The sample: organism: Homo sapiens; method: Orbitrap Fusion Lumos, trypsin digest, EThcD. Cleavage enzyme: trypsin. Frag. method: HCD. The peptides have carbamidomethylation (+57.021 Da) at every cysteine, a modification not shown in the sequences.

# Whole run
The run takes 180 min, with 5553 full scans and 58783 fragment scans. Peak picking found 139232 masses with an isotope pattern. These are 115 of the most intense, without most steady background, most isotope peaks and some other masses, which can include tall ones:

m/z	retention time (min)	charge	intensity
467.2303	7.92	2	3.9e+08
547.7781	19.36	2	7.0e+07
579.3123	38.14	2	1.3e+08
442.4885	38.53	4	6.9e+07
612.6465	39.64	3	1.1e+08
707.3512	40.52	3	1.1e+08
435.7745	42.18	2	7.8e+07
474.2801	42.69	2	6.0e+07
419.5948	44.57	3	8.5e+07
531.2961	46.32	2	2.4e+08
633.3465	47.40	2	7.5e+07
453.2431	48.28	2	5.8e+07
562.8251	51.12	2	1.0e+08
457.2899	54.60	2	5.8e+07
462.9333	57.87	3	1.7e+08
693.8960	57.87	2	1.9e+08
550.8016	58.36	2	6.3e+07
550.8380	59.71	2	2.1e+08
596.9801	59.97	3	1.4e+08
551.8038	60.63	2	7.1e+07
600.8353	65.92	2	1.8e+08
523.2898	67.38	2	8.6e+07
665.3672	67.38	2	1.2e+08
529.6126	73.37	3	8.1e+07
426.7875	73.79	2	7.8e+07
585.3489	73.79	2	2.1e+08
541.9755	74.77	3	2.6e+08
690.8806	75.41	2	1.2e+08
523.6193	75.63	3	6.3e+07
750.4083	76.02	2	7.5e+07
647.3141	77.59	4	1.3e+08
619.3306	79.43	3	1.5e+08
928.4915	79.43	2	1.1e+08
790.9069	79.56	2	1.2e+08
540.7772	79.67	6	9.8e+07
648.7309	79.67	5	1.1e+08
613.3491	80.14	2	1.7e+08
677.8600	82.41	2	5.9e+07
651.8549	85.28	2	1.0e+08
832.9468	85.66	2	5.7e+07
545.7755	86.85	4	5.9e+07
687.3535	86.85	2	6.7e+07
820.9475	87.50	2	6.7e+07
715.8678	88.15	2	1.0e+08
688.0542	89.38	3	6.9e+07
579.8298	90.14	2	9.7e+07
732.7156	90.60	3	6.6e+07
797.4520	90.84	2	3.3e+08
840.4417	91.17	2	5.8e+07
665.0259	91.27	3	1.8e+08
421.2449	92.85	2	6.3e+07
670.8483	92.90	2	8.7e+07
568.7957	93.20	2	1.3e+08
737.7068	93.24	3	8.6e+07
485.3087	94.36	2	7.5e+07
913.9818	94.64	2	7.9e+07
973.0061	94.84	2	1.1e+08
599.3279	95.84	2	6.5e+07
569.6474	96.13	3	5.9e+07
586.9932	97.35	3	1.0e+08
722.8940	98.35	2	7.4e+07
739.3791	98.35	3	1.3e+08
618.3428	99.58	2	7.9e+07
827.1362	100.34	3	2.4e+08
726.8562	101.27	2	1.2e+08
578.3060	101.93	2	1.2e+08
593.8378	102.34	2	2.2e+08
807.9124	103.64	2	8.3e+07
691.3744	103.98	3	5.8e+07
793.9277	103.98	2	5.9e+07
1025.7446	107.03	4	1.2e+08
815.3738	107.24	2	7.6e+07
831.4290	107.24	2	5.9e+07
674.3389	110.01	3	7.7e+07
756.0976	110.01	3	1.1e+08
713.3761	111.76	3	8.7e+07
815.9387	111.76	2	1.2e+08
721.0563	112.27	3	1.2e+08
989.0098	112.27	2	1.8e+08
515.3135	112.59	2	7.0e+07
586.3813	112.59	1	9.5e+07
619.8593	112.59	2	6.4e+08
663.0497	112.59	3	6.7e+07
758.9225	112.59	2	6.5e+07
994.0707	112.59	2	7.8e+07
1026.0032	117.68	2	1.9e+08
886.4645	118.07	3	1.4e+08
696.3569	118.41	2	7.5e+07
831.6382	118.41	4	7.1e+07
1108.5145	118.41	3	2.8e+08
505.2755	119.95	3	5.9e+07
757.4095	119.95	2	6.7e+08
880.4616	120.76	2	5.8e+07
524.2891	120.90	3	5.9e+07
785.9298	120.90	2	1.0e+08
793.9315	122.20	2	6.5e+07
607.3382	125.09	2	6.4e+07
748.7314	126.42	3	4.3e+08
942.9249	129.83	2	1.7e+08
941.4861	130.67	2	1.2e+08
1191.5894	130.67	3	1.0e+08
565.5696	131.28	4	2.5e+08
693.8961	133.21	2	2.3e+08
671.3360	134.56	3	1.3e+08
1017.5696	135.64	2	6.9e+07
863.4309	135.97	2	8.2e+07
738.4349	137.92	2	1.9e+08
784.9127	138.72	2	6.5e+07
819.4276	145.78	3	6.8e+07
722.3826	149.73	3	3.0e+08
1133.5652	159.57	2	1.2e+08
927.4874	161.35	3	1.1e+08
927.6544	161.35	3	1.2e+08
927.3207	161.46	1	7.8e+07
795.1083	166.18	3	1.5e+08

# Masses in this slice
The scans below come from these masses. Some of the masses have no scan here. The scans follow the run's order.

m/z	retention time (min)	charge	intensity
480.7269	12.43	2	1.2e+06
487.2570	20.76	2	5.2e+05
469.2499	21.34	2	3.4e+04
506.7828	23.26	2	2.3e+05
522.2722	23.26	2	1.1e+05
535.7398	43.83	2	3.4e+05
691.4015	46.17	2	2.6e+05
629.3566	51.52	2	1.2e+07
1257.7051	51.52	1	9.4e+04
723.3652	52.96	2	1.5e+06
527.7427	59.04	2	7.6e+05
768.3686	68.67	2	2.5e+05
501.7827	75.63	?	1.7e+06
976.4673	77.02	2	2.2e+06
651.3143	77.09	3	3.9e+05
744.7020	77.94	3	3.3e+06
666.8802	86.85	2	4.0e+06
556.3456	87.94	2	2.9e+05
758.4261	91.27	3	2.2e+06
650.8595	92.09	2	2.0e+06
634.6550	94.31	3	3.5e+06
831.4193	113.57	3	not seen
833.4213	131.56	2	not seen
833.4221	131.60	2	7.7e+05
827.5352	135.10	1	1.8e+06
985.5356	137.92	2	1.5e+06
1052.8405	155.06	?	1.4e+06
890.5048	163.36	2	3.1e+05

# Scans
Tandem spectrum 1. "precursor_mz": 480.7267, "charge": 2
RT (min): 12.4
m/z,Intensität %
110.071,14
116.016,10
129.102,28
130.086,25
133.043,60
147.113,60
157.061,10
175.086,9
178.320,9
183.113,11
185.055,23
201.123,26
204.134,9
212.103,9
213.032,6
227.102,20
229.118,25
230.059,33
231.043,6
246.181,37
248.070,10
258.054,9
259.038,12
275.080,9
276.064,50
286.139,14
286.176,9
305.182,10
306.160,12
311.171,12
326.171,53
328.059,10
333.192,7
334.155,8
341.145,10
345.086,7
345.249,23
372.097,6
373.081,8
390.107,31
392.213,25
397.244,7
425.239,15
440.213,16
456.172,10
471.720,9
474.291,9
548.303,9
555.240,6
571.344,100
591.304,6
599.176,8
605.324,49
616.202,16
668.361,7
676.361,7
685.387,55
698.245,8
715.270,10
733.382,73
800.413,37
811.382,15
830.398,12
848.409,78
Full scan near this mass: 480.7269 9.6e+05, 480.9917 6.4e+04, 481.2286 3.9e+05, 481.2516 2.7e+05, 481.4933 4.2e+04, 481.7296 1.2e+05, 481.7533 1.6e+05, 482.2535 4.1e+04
Peak labels: 147.113 y_1 +K; 246.181 y_2 +V; 345.249 y_3 +V; 474.291 y_4 +E; 571.344 y_5 +P; 286.176 y_5²⁺; 685.387 y_6 +N; 800.413 y_7 +D; 276.064 b_2 +CD; 390.107 b_3 +N; 616.202 b_5 +PE; 715.270 b_6 +V; 129.102 y_1-H2O; 130.086 y_1-NH3; 668.361 y_6-NH3; 258.054 b_2-H2O; 372.097 b_3-H2O; 373.081 b_3-NH3; 599.176 b_5-NH3; 698.245 b_6-NH3; 133.043 a_1; 248.070 a_2; 471.720 p-H2O²⁺; 212.103 NP internal; 227.102 PE internal; 326.171 PEV internal; 341.145 NPE internal; 425.239 PEVV internal; 440.213 NPEV internal; 456.172 DNPE internal
Best candidate: CDNPEVVK [99%]
Likely also present: IDGAGGVSTGK (2+), giving 204.134 y_2; 229.118 b_2; 286.139 b_3; 305.182 y_3; 392.213 y_4; 548.303 y_6; 605.324 y_7; 676.361 y_8; 733.382 y_9; 848.409 y_10

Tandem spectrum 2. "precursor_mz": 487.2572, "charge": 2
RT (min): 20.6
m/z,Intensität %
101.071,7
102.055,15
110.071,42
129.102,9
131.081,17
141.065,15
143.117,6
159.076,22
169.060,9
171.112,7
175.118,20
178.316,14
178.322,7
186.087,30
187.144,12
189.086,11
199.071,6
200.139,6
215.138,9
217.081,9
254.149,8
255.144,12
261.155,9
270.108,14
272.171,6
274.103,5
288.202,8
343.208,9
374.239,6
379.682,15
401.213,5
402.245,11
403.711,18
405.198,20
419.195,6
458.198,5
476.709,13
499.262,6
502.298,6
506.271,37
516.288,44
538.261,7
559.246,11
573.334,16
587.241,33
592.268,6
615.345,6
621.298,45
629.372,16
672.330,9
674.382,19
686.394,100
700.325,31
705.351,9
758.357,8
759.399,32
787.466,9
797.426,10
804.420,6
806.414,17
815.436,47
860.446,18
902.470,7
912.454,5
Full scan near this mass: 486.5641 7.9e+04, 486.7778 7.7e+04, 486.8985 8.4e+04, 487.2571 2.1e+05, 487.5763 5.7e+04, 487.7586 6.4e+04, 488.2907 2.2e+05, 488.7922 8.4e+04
Peak labels: 175.118 y_1 +R; 288.202 y_2 +L; 402.245 y_3 +N; 516.288 y_4 +N; 629.372 y_5 +L; 686.394 y_6 +G; 815.436 y_7 +E; 902.470 y_8 +S; 159.076 b_2 +AS; 499.262 y_4-NH3; 797.426 y_7-H2O; 141.065 b_2-H2O; 270.108 b_3-H2O; 131.081 a_2; 274.103 SEG internal; 102.055 immonium E
Best candidate: ASEGLNNLR [99%]
Likely also present: ADRDELHDYAPR (3+), giving 272.171 y_2; 343.208 y_3; 458.198 b_4; 506.271 y_4; 587.241 b_5; 621.298 y_5; 700.325 b_6; 758.357 y_6

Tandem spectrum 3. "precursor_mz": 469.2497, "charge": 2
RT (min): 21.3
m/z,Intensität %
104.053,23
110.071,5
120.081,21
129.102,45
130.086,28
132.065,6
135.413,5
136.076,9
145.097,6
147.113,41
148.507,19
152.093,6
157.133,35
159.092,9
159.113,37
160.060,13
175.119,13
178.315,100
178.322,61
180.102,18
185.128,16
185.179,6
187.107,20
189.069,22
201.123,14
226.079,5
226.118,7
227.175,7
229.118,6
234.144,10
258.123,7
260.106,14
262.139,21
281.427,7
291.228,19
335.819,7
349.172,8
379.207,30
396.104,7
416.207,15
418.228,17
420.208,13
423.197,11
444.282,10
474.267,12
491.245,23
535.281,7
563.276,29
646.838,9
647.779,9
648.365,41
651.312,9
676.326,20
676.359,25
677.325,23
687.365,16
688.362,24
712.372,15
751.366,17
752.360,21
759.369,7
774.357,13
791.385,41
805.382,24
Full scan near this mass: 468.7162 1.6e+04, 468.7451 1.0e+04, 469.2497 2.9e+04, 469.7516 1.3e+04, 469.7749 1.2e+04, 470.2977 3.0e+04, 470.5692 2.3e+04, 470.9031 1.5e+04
Peak labels: 147.113 y_1 +K; 262.139 y_2 +D; 416.207 b_3 +RMQ; 563.276 b_4 +F; 676.359 b_5 +L; 791.385 b_6 +D; 129.102 y_1-H2O; 130.086 y_1-NH3; 774.357 b_6-NH3; 535.281 a_4; 648.365 a_5; 104.053 immonium M; 120.081 immonium F
Best candidate: RMQFLDK [60%]; else something else [40%]
Likely also present: MGAWAADSK (2+), giving 189.069 b_2; 234.144 y_2; 260.106 b_3; 349.172 y_3; 420.208 y_4; 491.245 y_5; 677.325 y_6; 805.382 y_8

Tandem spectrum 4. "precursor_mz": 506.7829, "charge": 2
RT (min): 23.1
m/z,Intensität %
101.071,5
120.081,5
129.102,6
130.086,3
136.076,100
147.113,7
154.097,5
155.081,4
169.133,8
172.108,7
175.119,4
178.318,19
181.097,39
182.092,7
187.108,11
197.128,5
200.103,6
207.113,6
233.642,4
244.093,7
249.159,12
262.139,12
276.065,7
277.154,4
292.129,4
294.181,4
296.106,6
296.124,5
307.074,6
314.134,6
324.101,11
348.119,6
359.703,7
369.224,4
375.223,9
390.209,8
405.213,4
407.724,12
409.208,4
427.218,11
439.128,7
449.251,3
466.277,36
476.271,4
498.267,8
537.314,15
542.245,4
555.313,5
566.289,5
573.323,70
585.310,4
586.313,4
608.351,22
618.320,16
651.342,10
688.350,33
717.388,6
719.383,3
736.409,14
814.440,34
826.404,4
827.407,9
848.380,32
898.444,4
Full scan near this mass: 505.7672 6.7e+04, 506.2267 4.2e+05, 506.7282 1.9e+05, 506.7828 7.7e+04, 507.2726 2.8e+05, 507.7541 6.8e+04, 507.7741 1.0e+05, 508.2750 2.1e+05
Peak labels: 175.119 y_1 +R; 369.224 y_3 +PP; 466.277 y_4 +P; 233.642 y_4²⁺; 537.314 y_5 +A; 608.351 y_6 +A; 736.409 y_7 +Q; 277.154 b_2 +LY; 405.213 b_3 +Q; 449.251 y_4-NH3; 719.383 y_7-NH3; 249.159 a_2; 498.267 p-NH3²⁺; 101.071 immonium Q; 136.076 immonium Y
Best candidate: LYQAAPPPR [99%]
Likely also present: YCDPTLDK (2+), giving 147.113 y_1; 262.139 y_2; 324.101 b_2; 375.223 y_3; 439.128 b_3; 476.271 y_4; 573.323 y_5; 688.350 y_6; 848.380 y_7

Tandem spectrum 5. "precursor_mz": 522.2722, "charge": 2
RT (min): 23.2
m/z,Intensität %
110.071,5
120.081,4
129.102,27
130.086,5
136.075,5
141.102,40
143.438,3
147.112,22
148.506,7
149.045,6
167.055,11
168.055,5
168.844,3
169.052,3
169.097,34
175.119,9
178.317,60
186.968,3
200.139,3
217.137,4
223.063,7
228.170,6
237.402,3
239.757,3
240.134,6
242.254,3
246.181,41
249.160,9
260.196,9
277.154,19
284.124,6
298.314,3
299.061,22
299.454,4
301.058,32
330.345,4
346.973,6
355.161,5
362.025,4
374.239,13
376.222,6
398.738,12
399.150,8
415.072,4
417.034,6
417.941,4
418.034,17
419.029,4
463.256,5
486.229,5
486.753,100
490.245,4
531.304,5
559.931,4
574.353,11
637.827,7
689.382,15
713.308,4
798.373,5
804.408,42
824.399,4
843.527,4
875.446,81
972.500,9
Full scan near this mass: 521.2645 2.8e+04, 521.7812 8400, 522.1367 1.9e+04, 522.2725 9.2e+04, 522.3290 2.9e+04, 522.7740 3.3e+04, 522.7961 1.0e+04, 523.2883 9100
Peak labels: none
Best candidate: unassigned

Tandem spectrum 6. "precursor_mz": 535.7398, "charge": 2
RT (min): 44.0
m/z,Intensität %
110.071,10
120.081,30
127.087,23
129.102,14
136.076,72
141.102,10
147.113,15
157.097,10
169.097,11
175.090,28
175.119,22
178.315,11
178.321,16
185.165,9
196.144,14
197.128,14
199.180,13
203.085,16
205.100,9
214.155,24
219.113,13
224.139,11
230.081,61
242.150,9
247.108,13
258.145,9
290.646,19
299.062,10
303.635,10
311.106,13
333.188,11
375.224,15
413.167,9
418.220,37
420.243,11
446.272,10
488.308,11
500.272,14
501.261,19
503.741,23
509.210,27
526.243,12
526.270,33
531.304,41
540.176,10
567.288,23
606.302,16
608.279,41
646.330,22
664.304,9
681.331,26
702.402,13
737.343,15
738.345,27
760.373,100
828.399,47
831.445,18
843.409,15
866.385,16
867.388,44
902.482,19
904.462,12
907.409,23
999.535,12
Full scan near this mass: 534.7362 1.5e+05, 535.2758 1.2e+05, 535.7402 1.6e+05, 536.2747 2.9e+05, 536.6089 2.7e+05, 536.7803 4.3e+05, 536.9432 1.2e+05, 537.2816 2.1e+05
Peak labels: 175.119 y_1 +R; 418.220 y_3 +GW; 531.304 y_4 +I; 646.330 y_5 +D; 760.373 y_6 +N; 907.409 y_7 +M(ox); 311.106 b_2 +YM(ox); 540.176 b_4 +ND; 843.409 y_7-CH4SO; 247.108 b_2-CH4SO; 503.741 p-CH4SO²⁺; 136.076 immonium Y
Best candidate: YM(ox)NDIGWR [99%]

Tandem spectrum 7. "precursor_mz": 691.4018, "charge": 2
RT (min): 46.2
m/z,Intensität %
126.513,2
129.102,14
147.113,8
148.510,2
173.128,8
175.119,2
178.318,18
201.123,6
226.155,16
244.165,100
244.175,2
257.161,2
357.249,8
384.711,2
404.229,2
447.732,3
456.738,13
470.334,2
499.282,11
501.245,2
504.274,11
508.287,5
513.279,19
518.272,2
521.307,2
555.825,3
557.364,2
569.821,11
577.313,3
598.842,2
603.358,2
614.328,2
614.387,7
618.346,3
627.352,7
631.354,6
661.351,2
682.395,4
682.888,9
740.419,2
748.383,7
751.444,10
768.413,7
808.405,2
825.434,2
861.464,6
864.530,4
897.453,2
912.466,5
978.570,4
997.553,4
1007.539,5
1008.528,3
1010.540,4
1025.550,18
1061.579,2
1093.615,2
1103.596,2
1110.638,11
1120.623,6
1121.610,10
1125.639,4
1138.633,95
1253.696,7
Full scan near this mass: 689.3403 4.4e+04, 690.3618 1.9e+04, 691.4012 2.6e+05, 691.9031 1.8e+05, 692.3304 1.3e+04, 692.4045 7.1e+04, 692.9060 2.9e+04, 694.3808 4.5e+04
Peak labels: 147.113 y_1 +K; 244.165 y_2 +P; 357.249 y_3 +L; 470.334 y_4 +L; 557.364 y_5 +S; 614.387 y_6 +G; 751.444 y_7 +H; 864.530 y_8 +L; 978.570 y_9 +N; 1125.639 y_10 +F; 598.842 y_11²⁺ +A; 1253.696 y_12 +G; 627.352 y_12²⁺; 257.161 b_3 +KGA; 404.229 b_4 +F; 518.272 b_5 +N; 631.354 b_6 +L; 768.413 b_7 +H; 384.711 b_7²⁺; 825.434 b_8 +G; 912.466 b_9 +S; 456.738 b_9²⁺; 1025.550 b_10 +L; 513.279 b_10²⁺; 1138.633 b_11 +L; 569.821 b_11²⁺; 618.346 b_12²⁺ +P; 129.102 y_1-H2O; 226.155 y_2-H2O; 501.245 b_5-NH3; 614.328 b_6-NH3; 808.405 b_8-NH3; 447.732 b_9-H2O²⁺; 1007.539 b_10-H2O; 1008.528 b_10-NH3; 504.274 b_10-H2O²⁺; 1120.623 b_11-H2O; 1121.610 b_11-NH3; 603.358 a_6; 740.419 a_7; 997.553 a_10; 1110.638 a_11; 682.395 p-H2O²⁺; 682.888 p-NH3²⁺; 173.128 SL-CO internal; 201.123 SL internal
Best candidate: KGAFNLHGSLLPK [99%]

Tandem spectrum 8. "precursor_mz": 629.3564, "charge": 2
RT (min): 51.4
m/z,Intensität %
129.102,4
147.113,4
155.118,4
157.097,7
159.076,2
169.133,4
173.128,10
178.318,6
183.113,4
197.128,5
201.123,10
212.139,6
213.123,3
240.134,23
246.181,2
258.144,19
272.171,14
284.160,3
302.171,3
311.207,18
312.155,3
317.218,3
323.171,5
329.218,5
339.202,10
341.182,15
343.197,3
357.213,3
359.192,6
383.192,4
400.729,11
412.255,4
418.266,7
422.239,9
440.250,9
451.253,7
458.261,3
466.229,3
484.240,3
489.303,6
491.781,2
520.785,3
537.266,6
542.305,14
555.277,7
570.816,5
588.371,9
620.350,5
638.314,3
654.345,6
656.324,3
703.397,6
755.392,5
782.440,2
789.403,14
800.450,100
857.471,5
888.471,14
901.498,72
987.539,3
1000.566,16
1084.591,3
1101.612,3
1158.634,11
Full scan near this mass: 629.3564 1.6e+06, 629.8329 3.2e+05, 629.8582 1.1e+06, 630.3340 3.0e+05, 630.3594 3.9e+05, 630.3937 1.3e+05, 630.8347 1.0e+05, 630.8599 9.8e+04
Peak labels: 147.113 y_1 +K; 246.181 y_2 +V; 317.218 y_3 +A; 418.266 y_4 +T; 489.303 y_5 +A; 588.371 y_6 +V; 703.397 y_7 +D; 800.450 y_8 +P; 400.729 y_8²⁺; 901.498 y_9 +T; 451.253 y_9²⁺; 1000.566 y_10 +V; 1101.612 y_11 +T; 1158.634 y_12 +G; 157.097 b_2 +VG; 258.144 b_3 +T; 357.213 b_4 +V; 458.261 b_5 +T; 343.197 y_7-H2O²⁺; 782.440 y_8-H2O; 491.781 y_10-H2O²⁺; 1084.591 y_11-NH3; 542.305 y_11-H2O²⁺; 570.816 y_12-H2O²⁺; 240.134 b_3-H2O; 339.202 b_4-H2O; 440.250 b_5-H2O; 129.102 a_2; 329.218 a_4; 620.350 p-H2O²⁺; 159.076 GT internal; 173.128 TV-CO internal; 183.113 TV-H2O internal; 201.123 TV internal; 284.160 TVT-H2O internal; 302.171 TVT internal; 312.155 PDV internal; 359.192 GTVT internal; 383.192 PDVA internal; 484.240 PDVAT internal; 555.277 PDVATA internal
Best candidate: VGTVTPDVATAVK [99%]

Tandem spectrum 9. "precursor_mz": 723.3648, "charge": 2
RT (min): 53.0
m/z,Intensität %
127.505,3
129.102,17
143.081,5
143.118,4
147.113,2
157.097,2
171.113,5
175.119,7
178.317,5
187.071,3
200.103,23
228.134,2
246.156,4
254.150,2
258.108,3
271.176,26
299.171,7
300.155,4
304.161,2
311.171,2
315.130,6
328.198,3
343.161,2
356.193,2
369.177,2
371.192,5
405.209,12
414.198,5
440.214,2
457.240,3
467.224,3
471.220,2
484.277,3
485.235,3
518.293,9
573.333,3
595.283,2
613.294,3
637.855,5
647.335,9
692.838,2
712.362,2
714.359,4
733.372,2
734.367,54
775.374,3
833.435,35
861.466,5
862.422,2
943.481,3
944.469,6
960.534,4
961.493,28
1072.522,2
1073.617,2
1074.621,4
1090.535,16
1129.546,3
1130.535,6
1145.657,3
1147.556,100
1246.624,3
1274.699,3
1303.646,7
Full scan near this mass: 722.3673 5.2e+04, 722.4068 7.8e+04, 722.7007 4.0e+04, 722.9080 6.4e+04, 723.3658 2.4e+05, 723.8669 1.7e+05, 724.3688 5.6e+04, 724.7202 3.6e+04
Peak labels: 175.119 y_1 +R; 304.161 y_2 +E; 405.209 y_3 +T; 518.293 y_4 +I; 647.335 y_5 +E; 734.367 y_6 +S; 833.435 y_7 +V; 961.493 y_8 +Q; 1090.535 y_9 +E; 1147.556 y_10 +G; 1246.624 y_11 +V; 1303.646 y_12 +G; 143.081 b_2 +AA; 200.103 b_3 +G; 299.171 b_4 +V; 356.193 b_5 +G; 485.235 b_6 +E; 613.294 b_7 +Q; 712.362 b_8 +V; 943.481 y_8-H2O; 944.469 y_8-NH3; 1072.522 y_9-H2O; 1129.546 y_10-H2O; 1130.535 y_10-NH3; 467.224 b_6-H2O; 595.283 b_7-H2O; 271.176 a_4; 328.198 a_5; 457.240 a_6; 714.359 p-H2O²⁺; 129.102 GV-CO internal; 157.097 GV internal; 187.071 GE internal; 228.134 QV internal; 258.108 EQ internal; 315.130 GEQ internal; 343.161 GVGE internal; 414.198 VGEQ internal
Best candidate: AAGVGEQVSEITER [99%]

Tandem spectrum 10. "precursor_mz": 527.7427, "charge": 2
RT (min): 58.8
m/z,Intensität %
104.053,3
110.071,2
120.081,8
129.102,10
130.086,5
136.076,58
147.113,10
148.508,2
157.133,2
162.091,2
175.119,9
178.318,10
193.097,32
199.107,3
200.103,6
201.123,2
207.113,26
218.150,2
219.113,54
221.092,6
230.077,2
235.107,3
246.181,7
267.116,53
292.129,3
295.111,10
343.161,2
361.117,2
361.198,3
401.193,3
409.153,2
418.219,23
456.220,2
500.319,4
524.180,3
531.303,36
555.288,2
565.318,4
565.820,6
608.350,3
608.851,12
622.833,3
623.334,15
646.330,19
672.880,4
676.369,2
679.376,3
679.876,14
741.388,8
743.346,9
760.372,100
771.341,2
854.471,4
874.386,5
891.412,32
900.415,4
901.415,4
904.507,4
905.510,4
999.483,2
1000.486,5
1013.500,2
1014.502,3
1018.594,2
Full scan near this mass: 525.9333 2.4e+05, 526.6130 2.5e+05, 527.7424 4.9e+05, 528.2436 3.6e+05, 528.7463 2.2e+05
Against scan 6, the neutral mass is about 15.99 Da lighter. Recurring here: that scan's y_1, y_3, y_4, y_5 and y_6. Shifted by that mass: that scan's b_2 to 295.111, b_4 to 524.180, y_7 to 891.412.
Peak labels: 175.119 y_1 +R; 361.198 y_2 +W; 418.219 y_3 +G; 531.303 y_4 +I; 646.330 y_5 +D; 760.372 y_6 +N; 891.412 y_7 +M; 295.111 b_2 +YM; 409.153 b_3 +N; 524.180 b_4 +D; 401.193 y_3-NH3; 743.346 y_6-NH3; 874.386 y_7-NH3; 267.116 a_2; 230.077 ND internal; 343.161 NDI internal; 361.117 MND internal; 104.053 immonium M; 136.076 immonium Y
Best candidate: YMNDIGWR [99%]

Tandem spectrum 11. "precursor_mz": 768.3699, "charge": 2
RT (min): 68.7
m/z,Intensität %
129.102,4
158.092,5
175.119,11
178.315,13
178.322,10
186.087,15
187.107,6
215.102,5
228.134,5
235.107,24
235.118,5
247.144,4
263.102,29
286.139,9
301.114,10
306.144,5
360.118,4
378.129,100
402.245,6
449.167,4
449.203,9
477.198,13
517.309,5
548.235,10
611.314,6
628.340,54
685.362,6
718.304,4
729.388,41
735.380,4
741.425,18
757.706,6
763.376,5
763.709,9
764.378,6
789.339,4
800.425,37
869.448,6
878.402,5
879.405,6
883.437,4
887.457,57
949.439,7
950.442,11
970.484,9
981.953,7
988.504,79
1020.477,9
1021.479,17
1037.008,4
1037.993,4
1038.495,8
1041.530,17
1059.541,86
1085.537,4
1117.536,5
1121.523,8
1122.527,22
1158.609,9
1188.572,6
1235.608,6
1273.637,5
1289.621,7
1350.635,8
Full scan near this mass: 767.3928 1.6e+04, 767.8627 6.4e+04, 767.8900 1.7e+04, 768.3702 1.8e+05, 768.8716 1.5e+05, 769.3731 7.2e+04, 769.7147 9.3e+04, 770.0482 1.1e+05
Peak labels: 175.119 y_1 +R; 402.245 y_3 +QV; 628.340 y_5 +PE; 729.388 y_6 +T; 800.425 y_7 +A; 887.457 y_8 +S; 988.504 y_9 +T; 1059.541 y_10 +A; 1158.609 y_11 +V; 1273.637 y_12 +D; 263.102 b_2 +DF; 378.129 b_3 +D; 477.198 b_4 +V; 548.235 b_5 +A; 158.092 y_1-NH3; 611.314 y_5-NH3; 869.448 y_8-H2O; 1041.530 y_10-H2O; 360.118 b_3-H2O; 718.304 b_7-H2O; 789.339 b_8-H2O; 235.107 a_2; 449.203 a_4; 187.107 DV-CO internal; 215.102 DV internal; 228.134 QV internal; 286.139 DVA internal
Best candidate: DFDVATSATPEQVR [99%]

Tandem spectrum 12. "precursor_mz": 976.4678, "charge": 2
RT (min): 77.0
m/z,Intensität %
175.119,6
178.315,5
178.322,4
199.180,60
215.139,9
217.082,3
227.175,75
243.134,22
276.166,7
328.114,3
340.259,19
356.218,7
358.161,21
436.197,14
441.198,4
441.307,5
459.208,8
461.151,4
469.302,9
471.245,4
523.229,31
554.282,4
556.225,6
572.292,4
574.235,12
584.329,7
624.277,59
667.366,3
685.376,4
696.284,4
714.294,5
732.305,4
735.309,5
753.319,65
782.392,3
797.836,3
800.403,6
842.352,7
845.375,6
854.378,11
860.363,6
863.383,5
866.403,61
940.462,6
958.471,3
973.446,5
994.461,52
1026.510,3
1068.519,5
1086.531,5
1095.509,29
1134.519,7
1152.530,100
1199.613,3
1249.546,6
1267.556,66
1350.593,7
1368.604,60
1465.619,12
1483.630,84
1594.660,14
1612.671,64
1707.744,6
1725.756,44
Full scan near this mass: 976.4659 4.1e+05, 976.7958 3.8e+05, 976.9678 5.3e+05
Peak labels: 175.119 y_1 +R; 276.166 y_2 +T; 436.197 y_3 +C; 523.229 y_4 +S; 624.277 y_5 +T; 753.319 y_6 +E; 866.403 y_7 +L; 994.461 y_8 +Q; 1095.509 y_9 +T; 1152.530 y_10 +G; 1267.556 y_11 +D; 1368.604 y_12 +T; 1483.630 y_13 +D; 1612.671 y_14 +E; 1725.756 y_15 +L; 863.383 y_15²⁺; 227.175 b_2 +LI; 340.259 b_3 +L; 469.302 b_4 +E; 584.329 b_5 +D; 685.376 b_6 +T; 800.403 b_7 +D; 958.471 b_9 +GT; 1086.531 b_10 +Q; 1199.613 b_11 +L; 735.309 y_6-H2O; 1134.519 y_10-H2O; 1249.546 y_11-H2O; 1350.593 y_12-H2O; 1465.619 y_13-H2O; 1594.660 y_14-H2O; 797.836 y_14-H2O²⁺; 1707.744 y_15-H2O; 854.378 y_15-H2O²⁺; 667.366 b_6-H2O; 782.392 b_7-H2O; 940.462 b_9-H2O; 1068.519 b_10-H2O; 199.180 a_2; 441.307 a_4; 215.139 LE-CO internal; 217.082 DT internal; 243.134 LE internal; 356.218 ILE internal; 358.161 LED internal; 459.208 LEDT internal; 461.151 EDTD internal; 471.245 ILED internal
Best candidate: LILEDTDGTQLETSCTR [99%]

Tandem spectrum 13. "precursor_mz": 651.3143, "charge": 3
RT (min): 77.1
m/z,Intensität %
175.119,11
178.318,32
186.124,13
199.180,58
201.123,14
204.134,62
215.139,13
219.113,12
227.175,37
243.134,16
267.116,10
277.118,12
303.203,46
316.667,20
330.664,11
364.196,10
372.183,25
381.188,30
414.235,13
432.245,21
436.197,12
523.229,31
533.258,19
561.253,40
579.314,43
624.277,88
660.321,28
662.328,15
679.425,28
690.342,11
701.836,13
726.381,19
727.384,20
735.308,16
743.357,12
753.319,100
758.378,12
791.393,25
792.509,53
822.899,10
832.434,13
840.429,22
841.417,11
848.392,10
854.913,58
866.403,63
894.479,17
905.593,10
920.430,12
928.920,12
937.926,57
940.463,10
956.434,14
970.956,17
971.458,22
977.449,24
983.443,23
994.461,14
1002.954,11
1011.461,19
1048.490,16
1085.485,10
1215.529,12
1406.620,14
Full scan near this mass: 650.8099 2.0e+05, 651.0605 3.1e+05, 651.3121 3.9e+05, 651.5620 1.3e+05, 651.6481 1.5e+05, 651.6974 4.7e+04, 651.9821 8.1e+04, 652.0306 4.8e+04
Same neutral mass as scan 12, in a different charge state and at about the same time. Recurring here: that scan's b_2, y_1, y_3, y_4, y_5, y_6, y_7 and y_8.
Peak labels: 175.119 y_1 +R; 436.197 y_3 +CT; 523.229 y_4 +S; 624.277 y_5 +T; 753.319 y_6 +E; 866.403 y_7 +L; 994.461 y_8 +Q; 227.175 b_2 +LI; 735.308 y_6-H2O; 848.392 y_7-H2O; 940.463 b_9-H2O; 199.180 a_2
Best candidate: LILEDTDGTQLETSCTR [99%]
Likely also present: GTQHHVTMPARDALEDDFFEVGK (4+), giving 204.134 y_2; 303.203 y_3; 432.245 y_4; 561.253 b_5; 579.314 y_5; 660.321 b_6; 726.381 y_6; 956.434 y_8; 1085.485 y_9

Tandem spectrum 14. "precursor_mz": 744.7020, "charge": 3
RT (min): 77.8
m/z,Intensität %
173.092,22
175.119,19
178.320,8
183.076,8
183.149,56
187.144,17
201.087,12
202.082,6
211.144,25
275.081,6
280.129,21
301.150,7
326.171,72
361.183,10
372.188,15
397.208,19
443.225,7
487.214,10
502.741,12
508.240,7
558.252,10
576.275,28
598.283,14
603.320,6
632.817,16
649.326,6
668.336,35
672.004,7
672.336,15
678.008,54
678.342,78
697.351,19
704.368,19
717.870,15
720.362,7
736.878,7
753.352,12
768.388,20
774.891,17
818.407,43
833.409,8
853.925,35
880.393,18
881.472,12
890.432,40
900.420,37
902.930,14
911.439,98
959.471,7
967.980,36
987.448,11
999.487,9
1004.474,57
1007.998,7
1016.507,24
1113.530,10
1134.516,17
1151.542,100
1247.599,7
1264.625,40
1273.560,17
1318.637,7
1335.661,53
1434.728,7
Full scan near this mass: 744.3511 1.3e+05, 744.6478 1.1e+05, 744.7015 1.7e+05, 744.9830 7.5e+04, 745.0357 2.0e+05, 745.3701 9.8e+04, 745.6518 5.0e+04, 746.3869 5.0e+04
Peak labels: 175.119 y_1 +R; 361.183 y_3 +AD; 603.320 y_5 +NK; 704.368 y_6 +T; 833.409 y_7 +E; 890.432 y_8 +G; 1004.474 y_9 +N; 502.741 y_9²⁺; 1151.542 y_10 +F; 576.275 y_10²⁺; 1264.625 y_11 +I; 632.817 y_11²⁺; 1335.661 y_12 +A; 668.336 y_12²⁺; 1434.728 y_13 +V; 717.870 y_13²⁺; 774.891 y_14²⁺ +N; 818.407 y_15²⁺ +S; 853.925 y_16²⁺ +A; 911.439 y_17²⁺ +D; 967.980 y_18²⁺ +L; 1016.507 y_19²⁺ +P; 678.008 y_19³⁺; 201.087 b_2 +EA; 987.448 y_9-NH3; 1134.516 y_10-NH3; 1247.599 y_11-NH3; 1318.637 y_12-NH3; 902.930 y_17-NH3²⁺; 959.471 y_18-NH3²⁺; 1007.998 y_19-NH3²⁺; 183.076 b_2-H2O; 280.129 b_3-H2O; 508.240 b_5-H2O; 173.092 a_2; 183.149 PL-CO internal; 202.082 SN internal; 211.144 PL internal; 301.150 SNV internal; 326.171 PLD internal; 372.188 ASNV internal; 397.208 APLD internal; 598.283 PLDASN internal; 678.342 y_19³⁺ 13C
Best candidate: EAPLDASNVAIFNGETNKADR [99%]

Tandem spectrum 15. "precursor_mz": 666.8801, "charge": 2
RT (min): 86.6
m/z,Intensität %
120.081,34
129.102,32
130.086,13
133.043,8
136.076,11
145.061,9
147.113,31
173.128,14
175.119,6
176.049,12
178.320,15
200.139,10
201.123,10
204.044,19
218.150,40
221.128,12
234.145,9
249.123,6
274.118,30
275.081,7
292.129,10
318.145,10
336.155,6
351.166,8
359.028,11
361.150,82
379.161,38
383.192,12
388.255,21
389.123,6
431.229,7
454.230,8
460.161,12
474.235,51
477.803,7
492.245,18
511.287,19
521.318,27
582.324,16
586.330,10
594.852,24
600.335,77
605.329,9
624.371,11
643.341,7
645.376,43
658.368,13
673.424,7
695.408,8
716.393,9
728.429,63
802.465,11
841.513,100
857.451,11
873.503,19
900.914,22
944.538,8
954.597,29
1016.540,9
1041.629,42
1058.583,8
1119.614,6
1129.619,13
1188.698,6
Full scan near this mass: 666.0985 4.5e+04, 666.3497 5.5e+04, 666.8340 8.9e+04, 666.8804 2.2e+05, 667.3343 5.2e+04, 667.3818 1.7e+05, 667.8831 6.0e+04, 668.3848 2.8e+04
Peak labels: 147.113 y_1 +K; 218.150 y_2 +A; 388.255 y_4 +AV; 600.335 y_6 +PD; 728.429 y_7 +K; 841.513 y_8 +I; 954.597 y_9 +I; 477.803 y_9²⁺; 1041.629 y_10 +S; 521.318 y_10²⁺; 1188.698 y_11 +F; 594.852 y_11²⁺; 145.061 b_1 +(carb)-T; 292.129 b_2 +F; 379.161 b_3 +S; 492.245 b_4 +I; 605.329 b_5 +I; 1016.540 b_9; 129.102 y_1-H2O; 130.086 y_1-NH3; 200.139 y_2-H2O; 201.123 y_2-NH3; 582.324 y_6-H2O; 274.118 b_2-H2O; 361.150 b_3-H2O; 474.235 b_4-H2O; 716.393 b_6-NH3; 351.166 a_3; 658.368 p-NH3²⁺; 383.192 PDAV internal; 454.230 PDAVA internal; 120.081 immonium F
Best candidate: (carb)-TFSIIKPDAVAK [90%]

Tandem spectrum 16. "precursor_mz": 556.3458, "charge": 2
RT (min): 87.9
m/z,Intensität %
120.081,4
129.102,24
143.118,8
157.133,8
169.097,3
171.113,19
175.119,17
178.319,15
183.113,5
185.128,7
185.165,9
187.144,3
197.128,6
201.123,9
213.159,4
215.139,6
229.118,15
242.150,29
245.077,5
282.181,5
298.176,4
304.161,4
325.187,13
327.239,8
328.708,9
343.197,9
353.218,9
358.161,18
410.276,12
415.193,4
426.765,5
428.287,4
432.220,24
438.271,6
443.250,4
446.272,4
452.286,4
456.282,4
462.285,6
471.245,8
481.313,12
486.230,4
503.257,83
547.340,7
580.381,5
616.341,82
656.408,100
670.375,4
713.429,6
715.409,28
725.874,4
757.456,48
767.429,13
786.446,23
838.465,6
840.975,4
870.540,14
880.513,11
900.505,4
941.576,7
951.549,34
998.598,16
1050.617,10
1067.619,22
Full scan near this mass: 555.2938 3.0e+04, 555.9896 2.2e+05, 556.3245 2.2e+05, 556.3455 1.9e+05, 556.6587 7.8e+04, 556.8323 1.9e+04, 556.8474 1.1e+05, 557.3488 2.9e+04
Peak labels: 175.119 y_1 +R; 446.272 y_4 +SLA; 656.408 y_6 +PL; 328.708 y_6²⁺; 757.456 y_7 +T; 870.540 y_8 +L; 941.576 y_9 +A; 998.598 y_10 +G; 171.113 b_2 +LG; 242.150 b_3 +A; 456.282 b_5 +LT; 426.765 y_8-H2O²⁺; 462.285 y_9-H2O²⁺; 438.271 b_5-H2O; 143.118 a_2; 428.287 a_5; 547.340 p-H2O²⁺; 298.176 PLS internal; 343.197 GALT internal
Best candidate: LGALTPLSLAR [60%]; else LGALTPLALSR [35%]
Another sequence also explains some of the peaks.

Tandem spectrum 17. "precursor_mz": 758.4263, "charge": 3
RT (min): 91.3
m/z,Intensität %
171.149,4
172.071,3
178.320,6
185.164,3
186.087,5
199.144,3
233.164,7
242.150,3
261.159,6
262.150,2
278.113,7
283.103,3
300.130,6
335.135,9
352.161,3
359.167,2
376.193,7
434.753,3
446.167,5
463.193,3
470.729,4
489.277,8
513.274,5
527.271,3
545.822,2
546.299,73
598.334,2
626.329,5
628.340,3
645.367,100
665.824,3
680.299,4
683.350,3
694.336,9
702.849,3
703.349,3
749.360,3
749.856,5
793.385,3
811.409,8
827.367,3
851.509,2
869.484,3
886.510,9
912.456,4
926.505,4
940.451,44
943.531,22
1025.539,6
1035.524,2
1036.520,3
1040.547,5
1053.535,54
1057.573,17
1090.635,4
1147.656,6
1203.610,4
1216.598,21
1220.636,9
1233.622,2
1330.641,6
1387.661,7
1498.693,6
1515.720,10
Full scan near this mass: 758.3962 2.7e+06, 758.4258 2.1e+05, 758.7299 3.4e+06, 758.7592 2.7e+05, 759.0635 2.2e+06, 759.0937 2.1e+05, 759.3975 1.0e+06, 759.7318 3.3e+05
Peak labels: 851.509 y_7; 1090.635 y_10 +PAA; 545.822 y_10²⁺; 1147.656 y_11 +G; 199.144 b_2 +VV; 171.149 a_2
Best candidate: VVLQAQSGETLGPAALNQIHVK [60%]; else something else [40%]
Likely also present: LFVEHGQEIYNGQIVGLNSR (3+), giving 261.159 b_2; 262.150 y_2; 376.193 y_3; 489.277 y_4; 546.299 y_5; 626.329 b_5; 645.367 y_6; 683.350 b_6; 811.409 b_7; 886.510 y_8; 940.451 b_8; 943.531 y_9; 1053.535 b_9; 1057.573 y_10; 1216.598 b_10; 1220.636 y_11; 1330.641 b_11; 1387.661 b_12; 1515.720 b_13

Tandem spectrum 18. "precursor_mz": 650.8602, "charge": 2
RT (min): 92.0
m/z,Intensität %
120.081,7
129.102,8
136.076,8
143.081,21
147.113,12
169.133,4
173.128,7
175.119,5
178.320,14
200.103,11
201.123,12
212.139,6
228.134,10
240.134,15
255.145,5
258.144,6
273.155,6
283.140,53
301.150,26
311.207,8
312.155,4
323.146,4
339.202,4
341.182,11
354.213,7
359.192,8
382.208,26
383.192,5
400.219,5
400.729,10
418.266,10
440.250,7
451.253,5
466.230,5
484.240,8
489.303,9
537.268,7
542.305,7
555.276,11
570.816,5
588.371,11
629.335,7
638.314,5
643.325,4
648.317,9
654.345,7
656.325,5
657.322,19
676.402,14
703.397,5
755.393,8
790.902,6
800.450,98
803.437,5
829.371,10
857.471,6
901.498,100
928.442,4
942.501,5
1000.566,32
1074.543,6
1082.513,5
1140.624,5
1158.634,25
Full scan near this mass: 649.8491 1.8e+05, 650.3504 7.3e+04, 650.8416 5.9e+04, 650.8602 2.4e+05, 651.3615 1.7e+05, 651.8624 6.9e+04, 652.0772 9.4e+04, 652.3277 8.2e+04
Compared with scan 8, the neutral mass is about 43.01 Da heavier. Recurring here: scan 8's y_6, y_7, y_8, y_8²⁺, y_9, y_9²⁺, y_10 and y_12. Shifted by that mass: that scan's b_2 to 200.103, b_3 to 301.150, b_4 to 400.219.
Peak labels: 147.113 y_1 +K; 418.266 y_4 +TAV; 489.303 y_5 +A; 588.371 y_6 +V; 703.397 y_7 +D; 800.450 y_8 +P; 400.729 y_8²⁺; 901.498 y_9 +T; 451.253 y_9²⁺; 1000.566 y_10 +V; 1158.634 y_12 +GT; 143.081 b_1 +(carb)-V; 200.103 b_2 +G; 301.150 b_3 +T; 400.219 b_4 +V; 129.102 y_1-H2O; 542.305 y_11-H2O²⁺; 1140.624 y_12-H2O; 570.816 y_12-H2O²⁺; 283.140 b_3-H2O; 382.208 b_4-H2O; 273.155 a_3; 173.128 TV-CO internal; 201.123 TV internal; 240.134 GTV-H2O internal; 258.144 GTV internal; 312.155 PDV internal; 359.192 GTVT internal; 383.192 PDVA internal; 484.240 PDVAT internal; 555.276 PDVATA internal
Best candidate: (carb)-VGTVTPDVATAVK [85%]; else something else [15%]

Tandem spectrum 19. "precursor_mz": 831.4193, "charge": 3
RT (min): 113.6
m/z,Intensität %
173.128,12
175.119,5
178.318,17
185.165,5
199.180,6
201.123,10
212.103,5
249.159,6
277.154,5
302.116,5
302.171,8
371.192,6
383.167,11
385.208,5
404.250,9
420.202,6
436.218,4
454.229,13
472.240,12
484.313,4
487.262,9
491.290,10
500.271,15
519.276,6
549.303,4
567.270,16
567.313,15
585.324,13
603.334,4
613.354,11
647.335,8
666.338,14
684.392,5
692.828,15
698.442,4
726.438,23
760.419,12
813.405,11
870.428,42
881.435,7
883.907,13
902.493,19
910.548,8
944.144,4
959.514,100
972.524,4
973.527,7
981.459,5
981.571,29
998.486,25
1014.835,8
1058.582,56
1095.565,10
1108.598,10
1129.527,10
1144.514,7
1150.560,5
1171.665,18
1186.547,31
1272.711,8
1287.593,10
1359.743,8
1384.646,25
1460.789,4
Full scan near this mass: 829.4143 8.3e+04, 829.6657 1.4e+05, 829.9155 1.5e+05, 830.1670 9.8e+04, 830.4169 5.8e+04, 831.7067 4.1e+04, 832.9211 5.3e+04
Peak labels: 175.119 y_1 +R; 420.202 y_3 +NM; 567.270 y_4 +F; 666.338 y_5 +V; 813.405 y_6 +F; 870.428 y_7 +G; 998.486 y_8 +Q; 1129.527 y_9 +M; 1186.547 y_10 +G; 1287.593 y_11 +T; 1384.646 y_12 +P; 692.828 y_12²⁺; 883.907 y_16²⁺; 484.313 b_4; 613.354 b_5 +E; 726.438 b_6 +I; 1108.598 b_10; 603.334 b_11²⁺ +P; 981.459 y_8-NH3; 1150.560 b_21-H2O²⁺; 199.180 a_2; 698.442 a_6; 383.167 PNGN internal; 454.229 EIPN internal; 500.271 IKEE internal
Best candidate: LIKEEIPNGNPTGMQGFVFNMR [99%]

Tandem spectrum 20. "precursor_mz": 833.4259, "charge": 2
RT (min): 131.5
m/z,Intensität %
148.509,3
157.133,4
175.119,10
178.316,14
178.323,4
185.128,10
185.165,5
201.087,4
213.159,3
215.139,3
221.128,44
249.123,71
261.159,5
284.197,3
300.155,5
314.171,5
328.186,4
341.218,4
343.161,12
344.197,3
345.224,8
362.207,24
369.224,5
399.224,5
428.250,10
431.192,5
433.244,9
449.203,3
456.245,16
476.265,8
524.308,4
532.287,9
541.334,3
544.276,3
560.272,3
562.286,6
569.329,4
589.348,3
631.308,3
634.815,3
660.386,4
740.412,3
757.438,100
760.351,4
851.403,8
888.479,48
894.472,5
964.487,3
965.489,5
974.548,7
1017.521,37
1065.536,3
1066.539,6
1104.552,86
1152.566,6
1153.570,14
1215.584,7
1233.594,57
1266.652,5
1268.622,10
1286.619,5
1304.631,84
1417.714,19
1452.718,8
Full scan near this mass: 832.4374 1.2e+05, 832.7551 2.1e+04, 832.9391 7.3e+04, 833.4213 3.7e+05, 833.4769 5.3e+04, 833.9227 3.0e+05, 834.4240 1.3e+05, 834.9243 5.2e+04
Peak labels: 175.119 y_1 +R; 345.224 y_3 +GL; 476.265 y_4 +M; 589.348 y_5 +L; 660.386 y_6 +A; 757.438 y_7 +P; 888.479 y_8 +M; 1017.521 y_9 +E; 1104.552 y_10 +S; 1233.594 y_11 +E; 1304.631 y_12 +A; 1417.714 y_13 +I; 249.123 b_2 +TF; 362.207 b_3 +I; 433.244 b_4 +A; 562.286 b_5 +E; 740.412 y_7-NH3; 1215.584 y_11-H2O; 1286.619 y_12-H2O; 344.197 b_3-H2O; 544.276 b_5-H2O; 631.308 b_6-H2O; 760.351 b_7-H2O; 221.128 a_2; 157.133 IA-CO internal; 185.128 IA internal; 201.087 AE internal; 261.159 FI internal; 314.171 IAE internal
Best candidate: TFIAESEMPALMGLR [90%]

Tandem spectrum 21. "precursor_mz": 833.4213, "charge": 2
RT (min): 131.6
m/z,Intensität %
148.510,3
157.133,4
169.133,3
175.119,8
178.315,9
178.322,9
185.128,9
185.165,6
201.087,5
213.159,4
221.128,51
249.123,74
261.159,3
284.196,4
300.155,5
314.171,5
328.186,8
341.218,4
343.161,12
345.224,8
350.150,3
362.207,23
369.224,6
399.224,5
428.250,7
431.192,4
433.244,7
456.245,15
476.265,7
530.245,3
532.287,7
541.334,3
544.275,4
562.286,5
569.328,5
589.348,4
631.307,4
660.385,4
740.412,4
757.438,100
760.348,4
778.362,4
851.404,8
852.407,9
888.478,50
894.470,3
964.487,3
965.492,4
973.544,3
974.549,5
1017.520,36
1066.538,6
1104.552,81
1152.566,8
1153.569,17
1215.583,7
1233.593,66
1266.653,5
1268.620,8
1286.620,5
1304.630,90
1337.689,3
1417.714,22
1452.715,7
Same precursor as scan 20 and at about the same time. Shared peaks include that scan's y_6, y_7, y_8, y_9, y_10, y_11, y_12 and y_13.
Peak labels: 175.119 y_1 +R; 345.224 y_3 +GL; 476.265 y_4 +M; 589.348 y_5 +L; 660.385 y_6 +A; 757.438 y_7 +P; 888.478 y_8 +M; 1017.520 y_9 +E; 1104.552 y_10 +S; 1233.593 y_11 +E; 1304.630 y_12 +A; 1417.714 y_13 +I; 249.123 b_2 +TF; 362.207 b_3 +I; 433.244 b_4 +A; 562.286 b_5 +E; 778.362 b_7 +SE; 740.412 y_7-NH3; 1215.583 y_11-H2O; 1286.620 y_12-H2O; 544.275 b_5-H2O; 631.307 b_6-H2O; 760.348 b_7-H2O; 221.128 a_2; 157.133 IA-CO internal; 185.128 IA internal; 201.087 AE internal; 261.159 FI internal; 314.171 IAE internal
Best candidate: TFIAESEMPALMGLR [99%]

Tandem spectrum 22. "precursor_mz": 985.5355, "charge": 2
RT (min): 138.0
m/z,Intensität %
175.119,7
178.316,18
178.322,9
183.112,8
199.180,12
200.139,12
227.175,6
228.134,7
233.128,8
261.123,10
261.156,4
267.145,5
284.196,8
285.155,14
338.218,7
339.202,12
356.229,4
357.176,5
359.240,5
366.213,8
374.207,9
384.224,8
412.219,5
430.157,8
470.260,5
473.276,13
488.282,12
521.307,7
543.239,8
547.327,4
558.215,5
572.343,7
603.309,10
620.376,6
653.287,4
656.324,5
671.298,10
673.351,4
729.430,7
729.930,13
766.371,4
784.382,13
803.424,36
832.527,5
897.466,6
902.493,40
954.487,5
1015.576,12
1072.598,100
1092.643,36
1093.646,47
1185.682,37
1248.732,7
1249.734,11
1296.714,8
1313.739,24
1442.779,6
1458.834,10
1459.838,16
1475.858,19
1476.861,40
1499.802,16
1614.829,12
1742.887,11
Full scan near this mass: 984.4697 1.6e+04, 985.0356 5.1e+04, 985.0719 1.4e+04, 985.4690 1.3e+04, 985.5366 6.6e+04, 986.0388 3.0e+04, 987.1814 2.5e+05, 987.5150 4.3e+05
Peak labels: none
Best candidate: none found
Seems to contain ions of: LIGADGEQIGIVSIDEALR (2+), giving 175.119 y_1; 227.175 b_2; 284.196 b_3; 359.240 y_3; 470.260 b_5; 488.282 y_4; 603.309 y_5; 656.324 b_7; 784.382 b_8; 803.424 y_7; 897.466 b_9; 902.493 y_8; 954.487 b_10; 1015.576 y_9; 1072.598 y_10; 1185.682 y_11; 1313.739 y_12; 1442.779 y_13; 1499.802 y_14; 1614.829 y_15; 1742.887 y_17

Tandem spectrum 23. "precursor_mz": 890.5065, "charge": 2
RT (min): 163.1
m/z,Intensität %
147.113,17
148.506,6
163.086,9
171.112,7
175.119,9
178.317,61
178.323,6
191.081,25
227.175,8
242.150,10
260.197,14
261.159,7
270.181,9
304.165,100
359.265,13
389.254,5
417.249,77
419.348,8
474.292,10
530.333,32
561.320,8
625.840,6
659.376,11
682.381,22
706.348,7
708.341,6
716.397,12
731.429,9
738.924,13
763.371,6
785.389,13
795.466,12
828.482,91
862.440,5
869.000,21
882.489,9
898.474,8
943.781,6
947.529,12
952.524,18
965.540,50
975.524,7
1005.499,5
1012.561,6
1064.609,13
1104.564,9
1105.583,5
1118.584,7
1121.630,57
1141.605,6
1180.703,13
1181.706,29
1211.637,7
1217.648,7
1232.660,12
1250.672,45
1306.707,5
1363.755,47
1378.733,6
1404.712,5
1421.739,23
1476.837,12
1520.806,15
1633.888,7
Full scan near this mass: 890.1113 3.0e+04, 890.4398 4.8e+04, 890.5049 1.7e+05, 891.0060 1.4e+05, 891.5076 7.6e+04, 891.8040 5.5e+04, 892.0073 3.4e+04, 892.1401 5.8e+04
Peak labels: 147.113 y_1 +K; 260.197 y_2 +L; 359.265 y_3 +V; 474.292 y_4 +D; 731.429 y_7 +SAV; 828.482 y_8 +P; 965.540 y_9 +H; 1064.609 y_10 +V; 1121.630 y_11 +G; 561.320 y_11²⁺; 1250.672 y_12 +E; 625.840 y_12²⁺; 1363.755 y_13 +L; 682.381 y_13²⁺; 1476.837 y_14 +L; 738.924 y_14²⁺; 795.466 y_15²⁺ +L; 191.081 b_1 +(carb)-F; 304.165 b_2 +L; 417.249 b_3 +L; 530.333 b_4 +L; 659.376 b_5 +E; 716.397 b_6 +G; 952.524 b_8 +VH; 1306.707 b_12; 1421.739 b_13 +D; 1520.806 b_14 +V; 1633.888 b_15 +L; 947.529 y_9-H2O; 1232.660 y_12-H2O; 163.086 a_1; 389.254 a_3; 171.112 AV internal; 227.175 LL internal
Best candidate: (carb)-FLLLEGVHPSAVDVLK [85%]; else something else [15%]

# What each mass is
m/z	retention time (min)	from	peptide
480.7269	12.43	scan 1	CDNPEVVK
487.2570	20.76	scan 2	ASEGLNNLR
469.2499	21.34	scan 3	RMQFLDK (uncertain)
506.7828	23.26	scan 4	LYQAAPPPR
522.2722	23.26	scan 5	unknown
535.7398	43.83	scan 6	YM(ox)NDIGWR
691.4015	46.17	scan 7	KGAFNLHGSLLPK
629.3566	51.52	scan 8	VGTVTPDVATAVK
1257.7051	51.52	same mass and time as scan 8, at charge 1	VGTVTPDVATAVK
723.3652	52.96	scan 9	AAGVGEQVSEITER
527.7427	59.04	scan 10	YMNDIGWR
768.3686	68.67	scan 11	DFDVATSATPEQVR
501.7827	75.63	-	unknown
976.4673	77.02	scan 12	LILEDTDGTQLETSCTR
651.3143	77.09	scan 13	LILEDTDGTQLETSCTR
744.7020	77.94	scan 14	EAPLDASNVAIFNGETNKADR
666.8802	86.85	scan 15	(carb)-TFSIIKPDAVAK
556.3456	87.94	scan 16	LGALTPLSLAR (uncertain)
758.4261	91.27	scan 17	VVLQAQSGETLGPAALNQIHVK (uncertain)
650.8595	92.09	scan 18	(carb)-VGTVTPDVATAVK
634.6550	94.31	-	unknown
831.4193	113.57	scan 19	LIKEEIPNGNPTGMQGFVFNMR
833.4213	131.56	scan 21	TFIAESEMPALMGLR
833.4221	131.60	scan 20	TFIAESEMPALMGLR
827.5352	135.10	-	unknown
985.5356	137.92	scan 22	unknown
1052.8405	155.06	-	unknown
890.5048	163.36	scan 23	(carb)-FLLLEGVHPSAVDVLK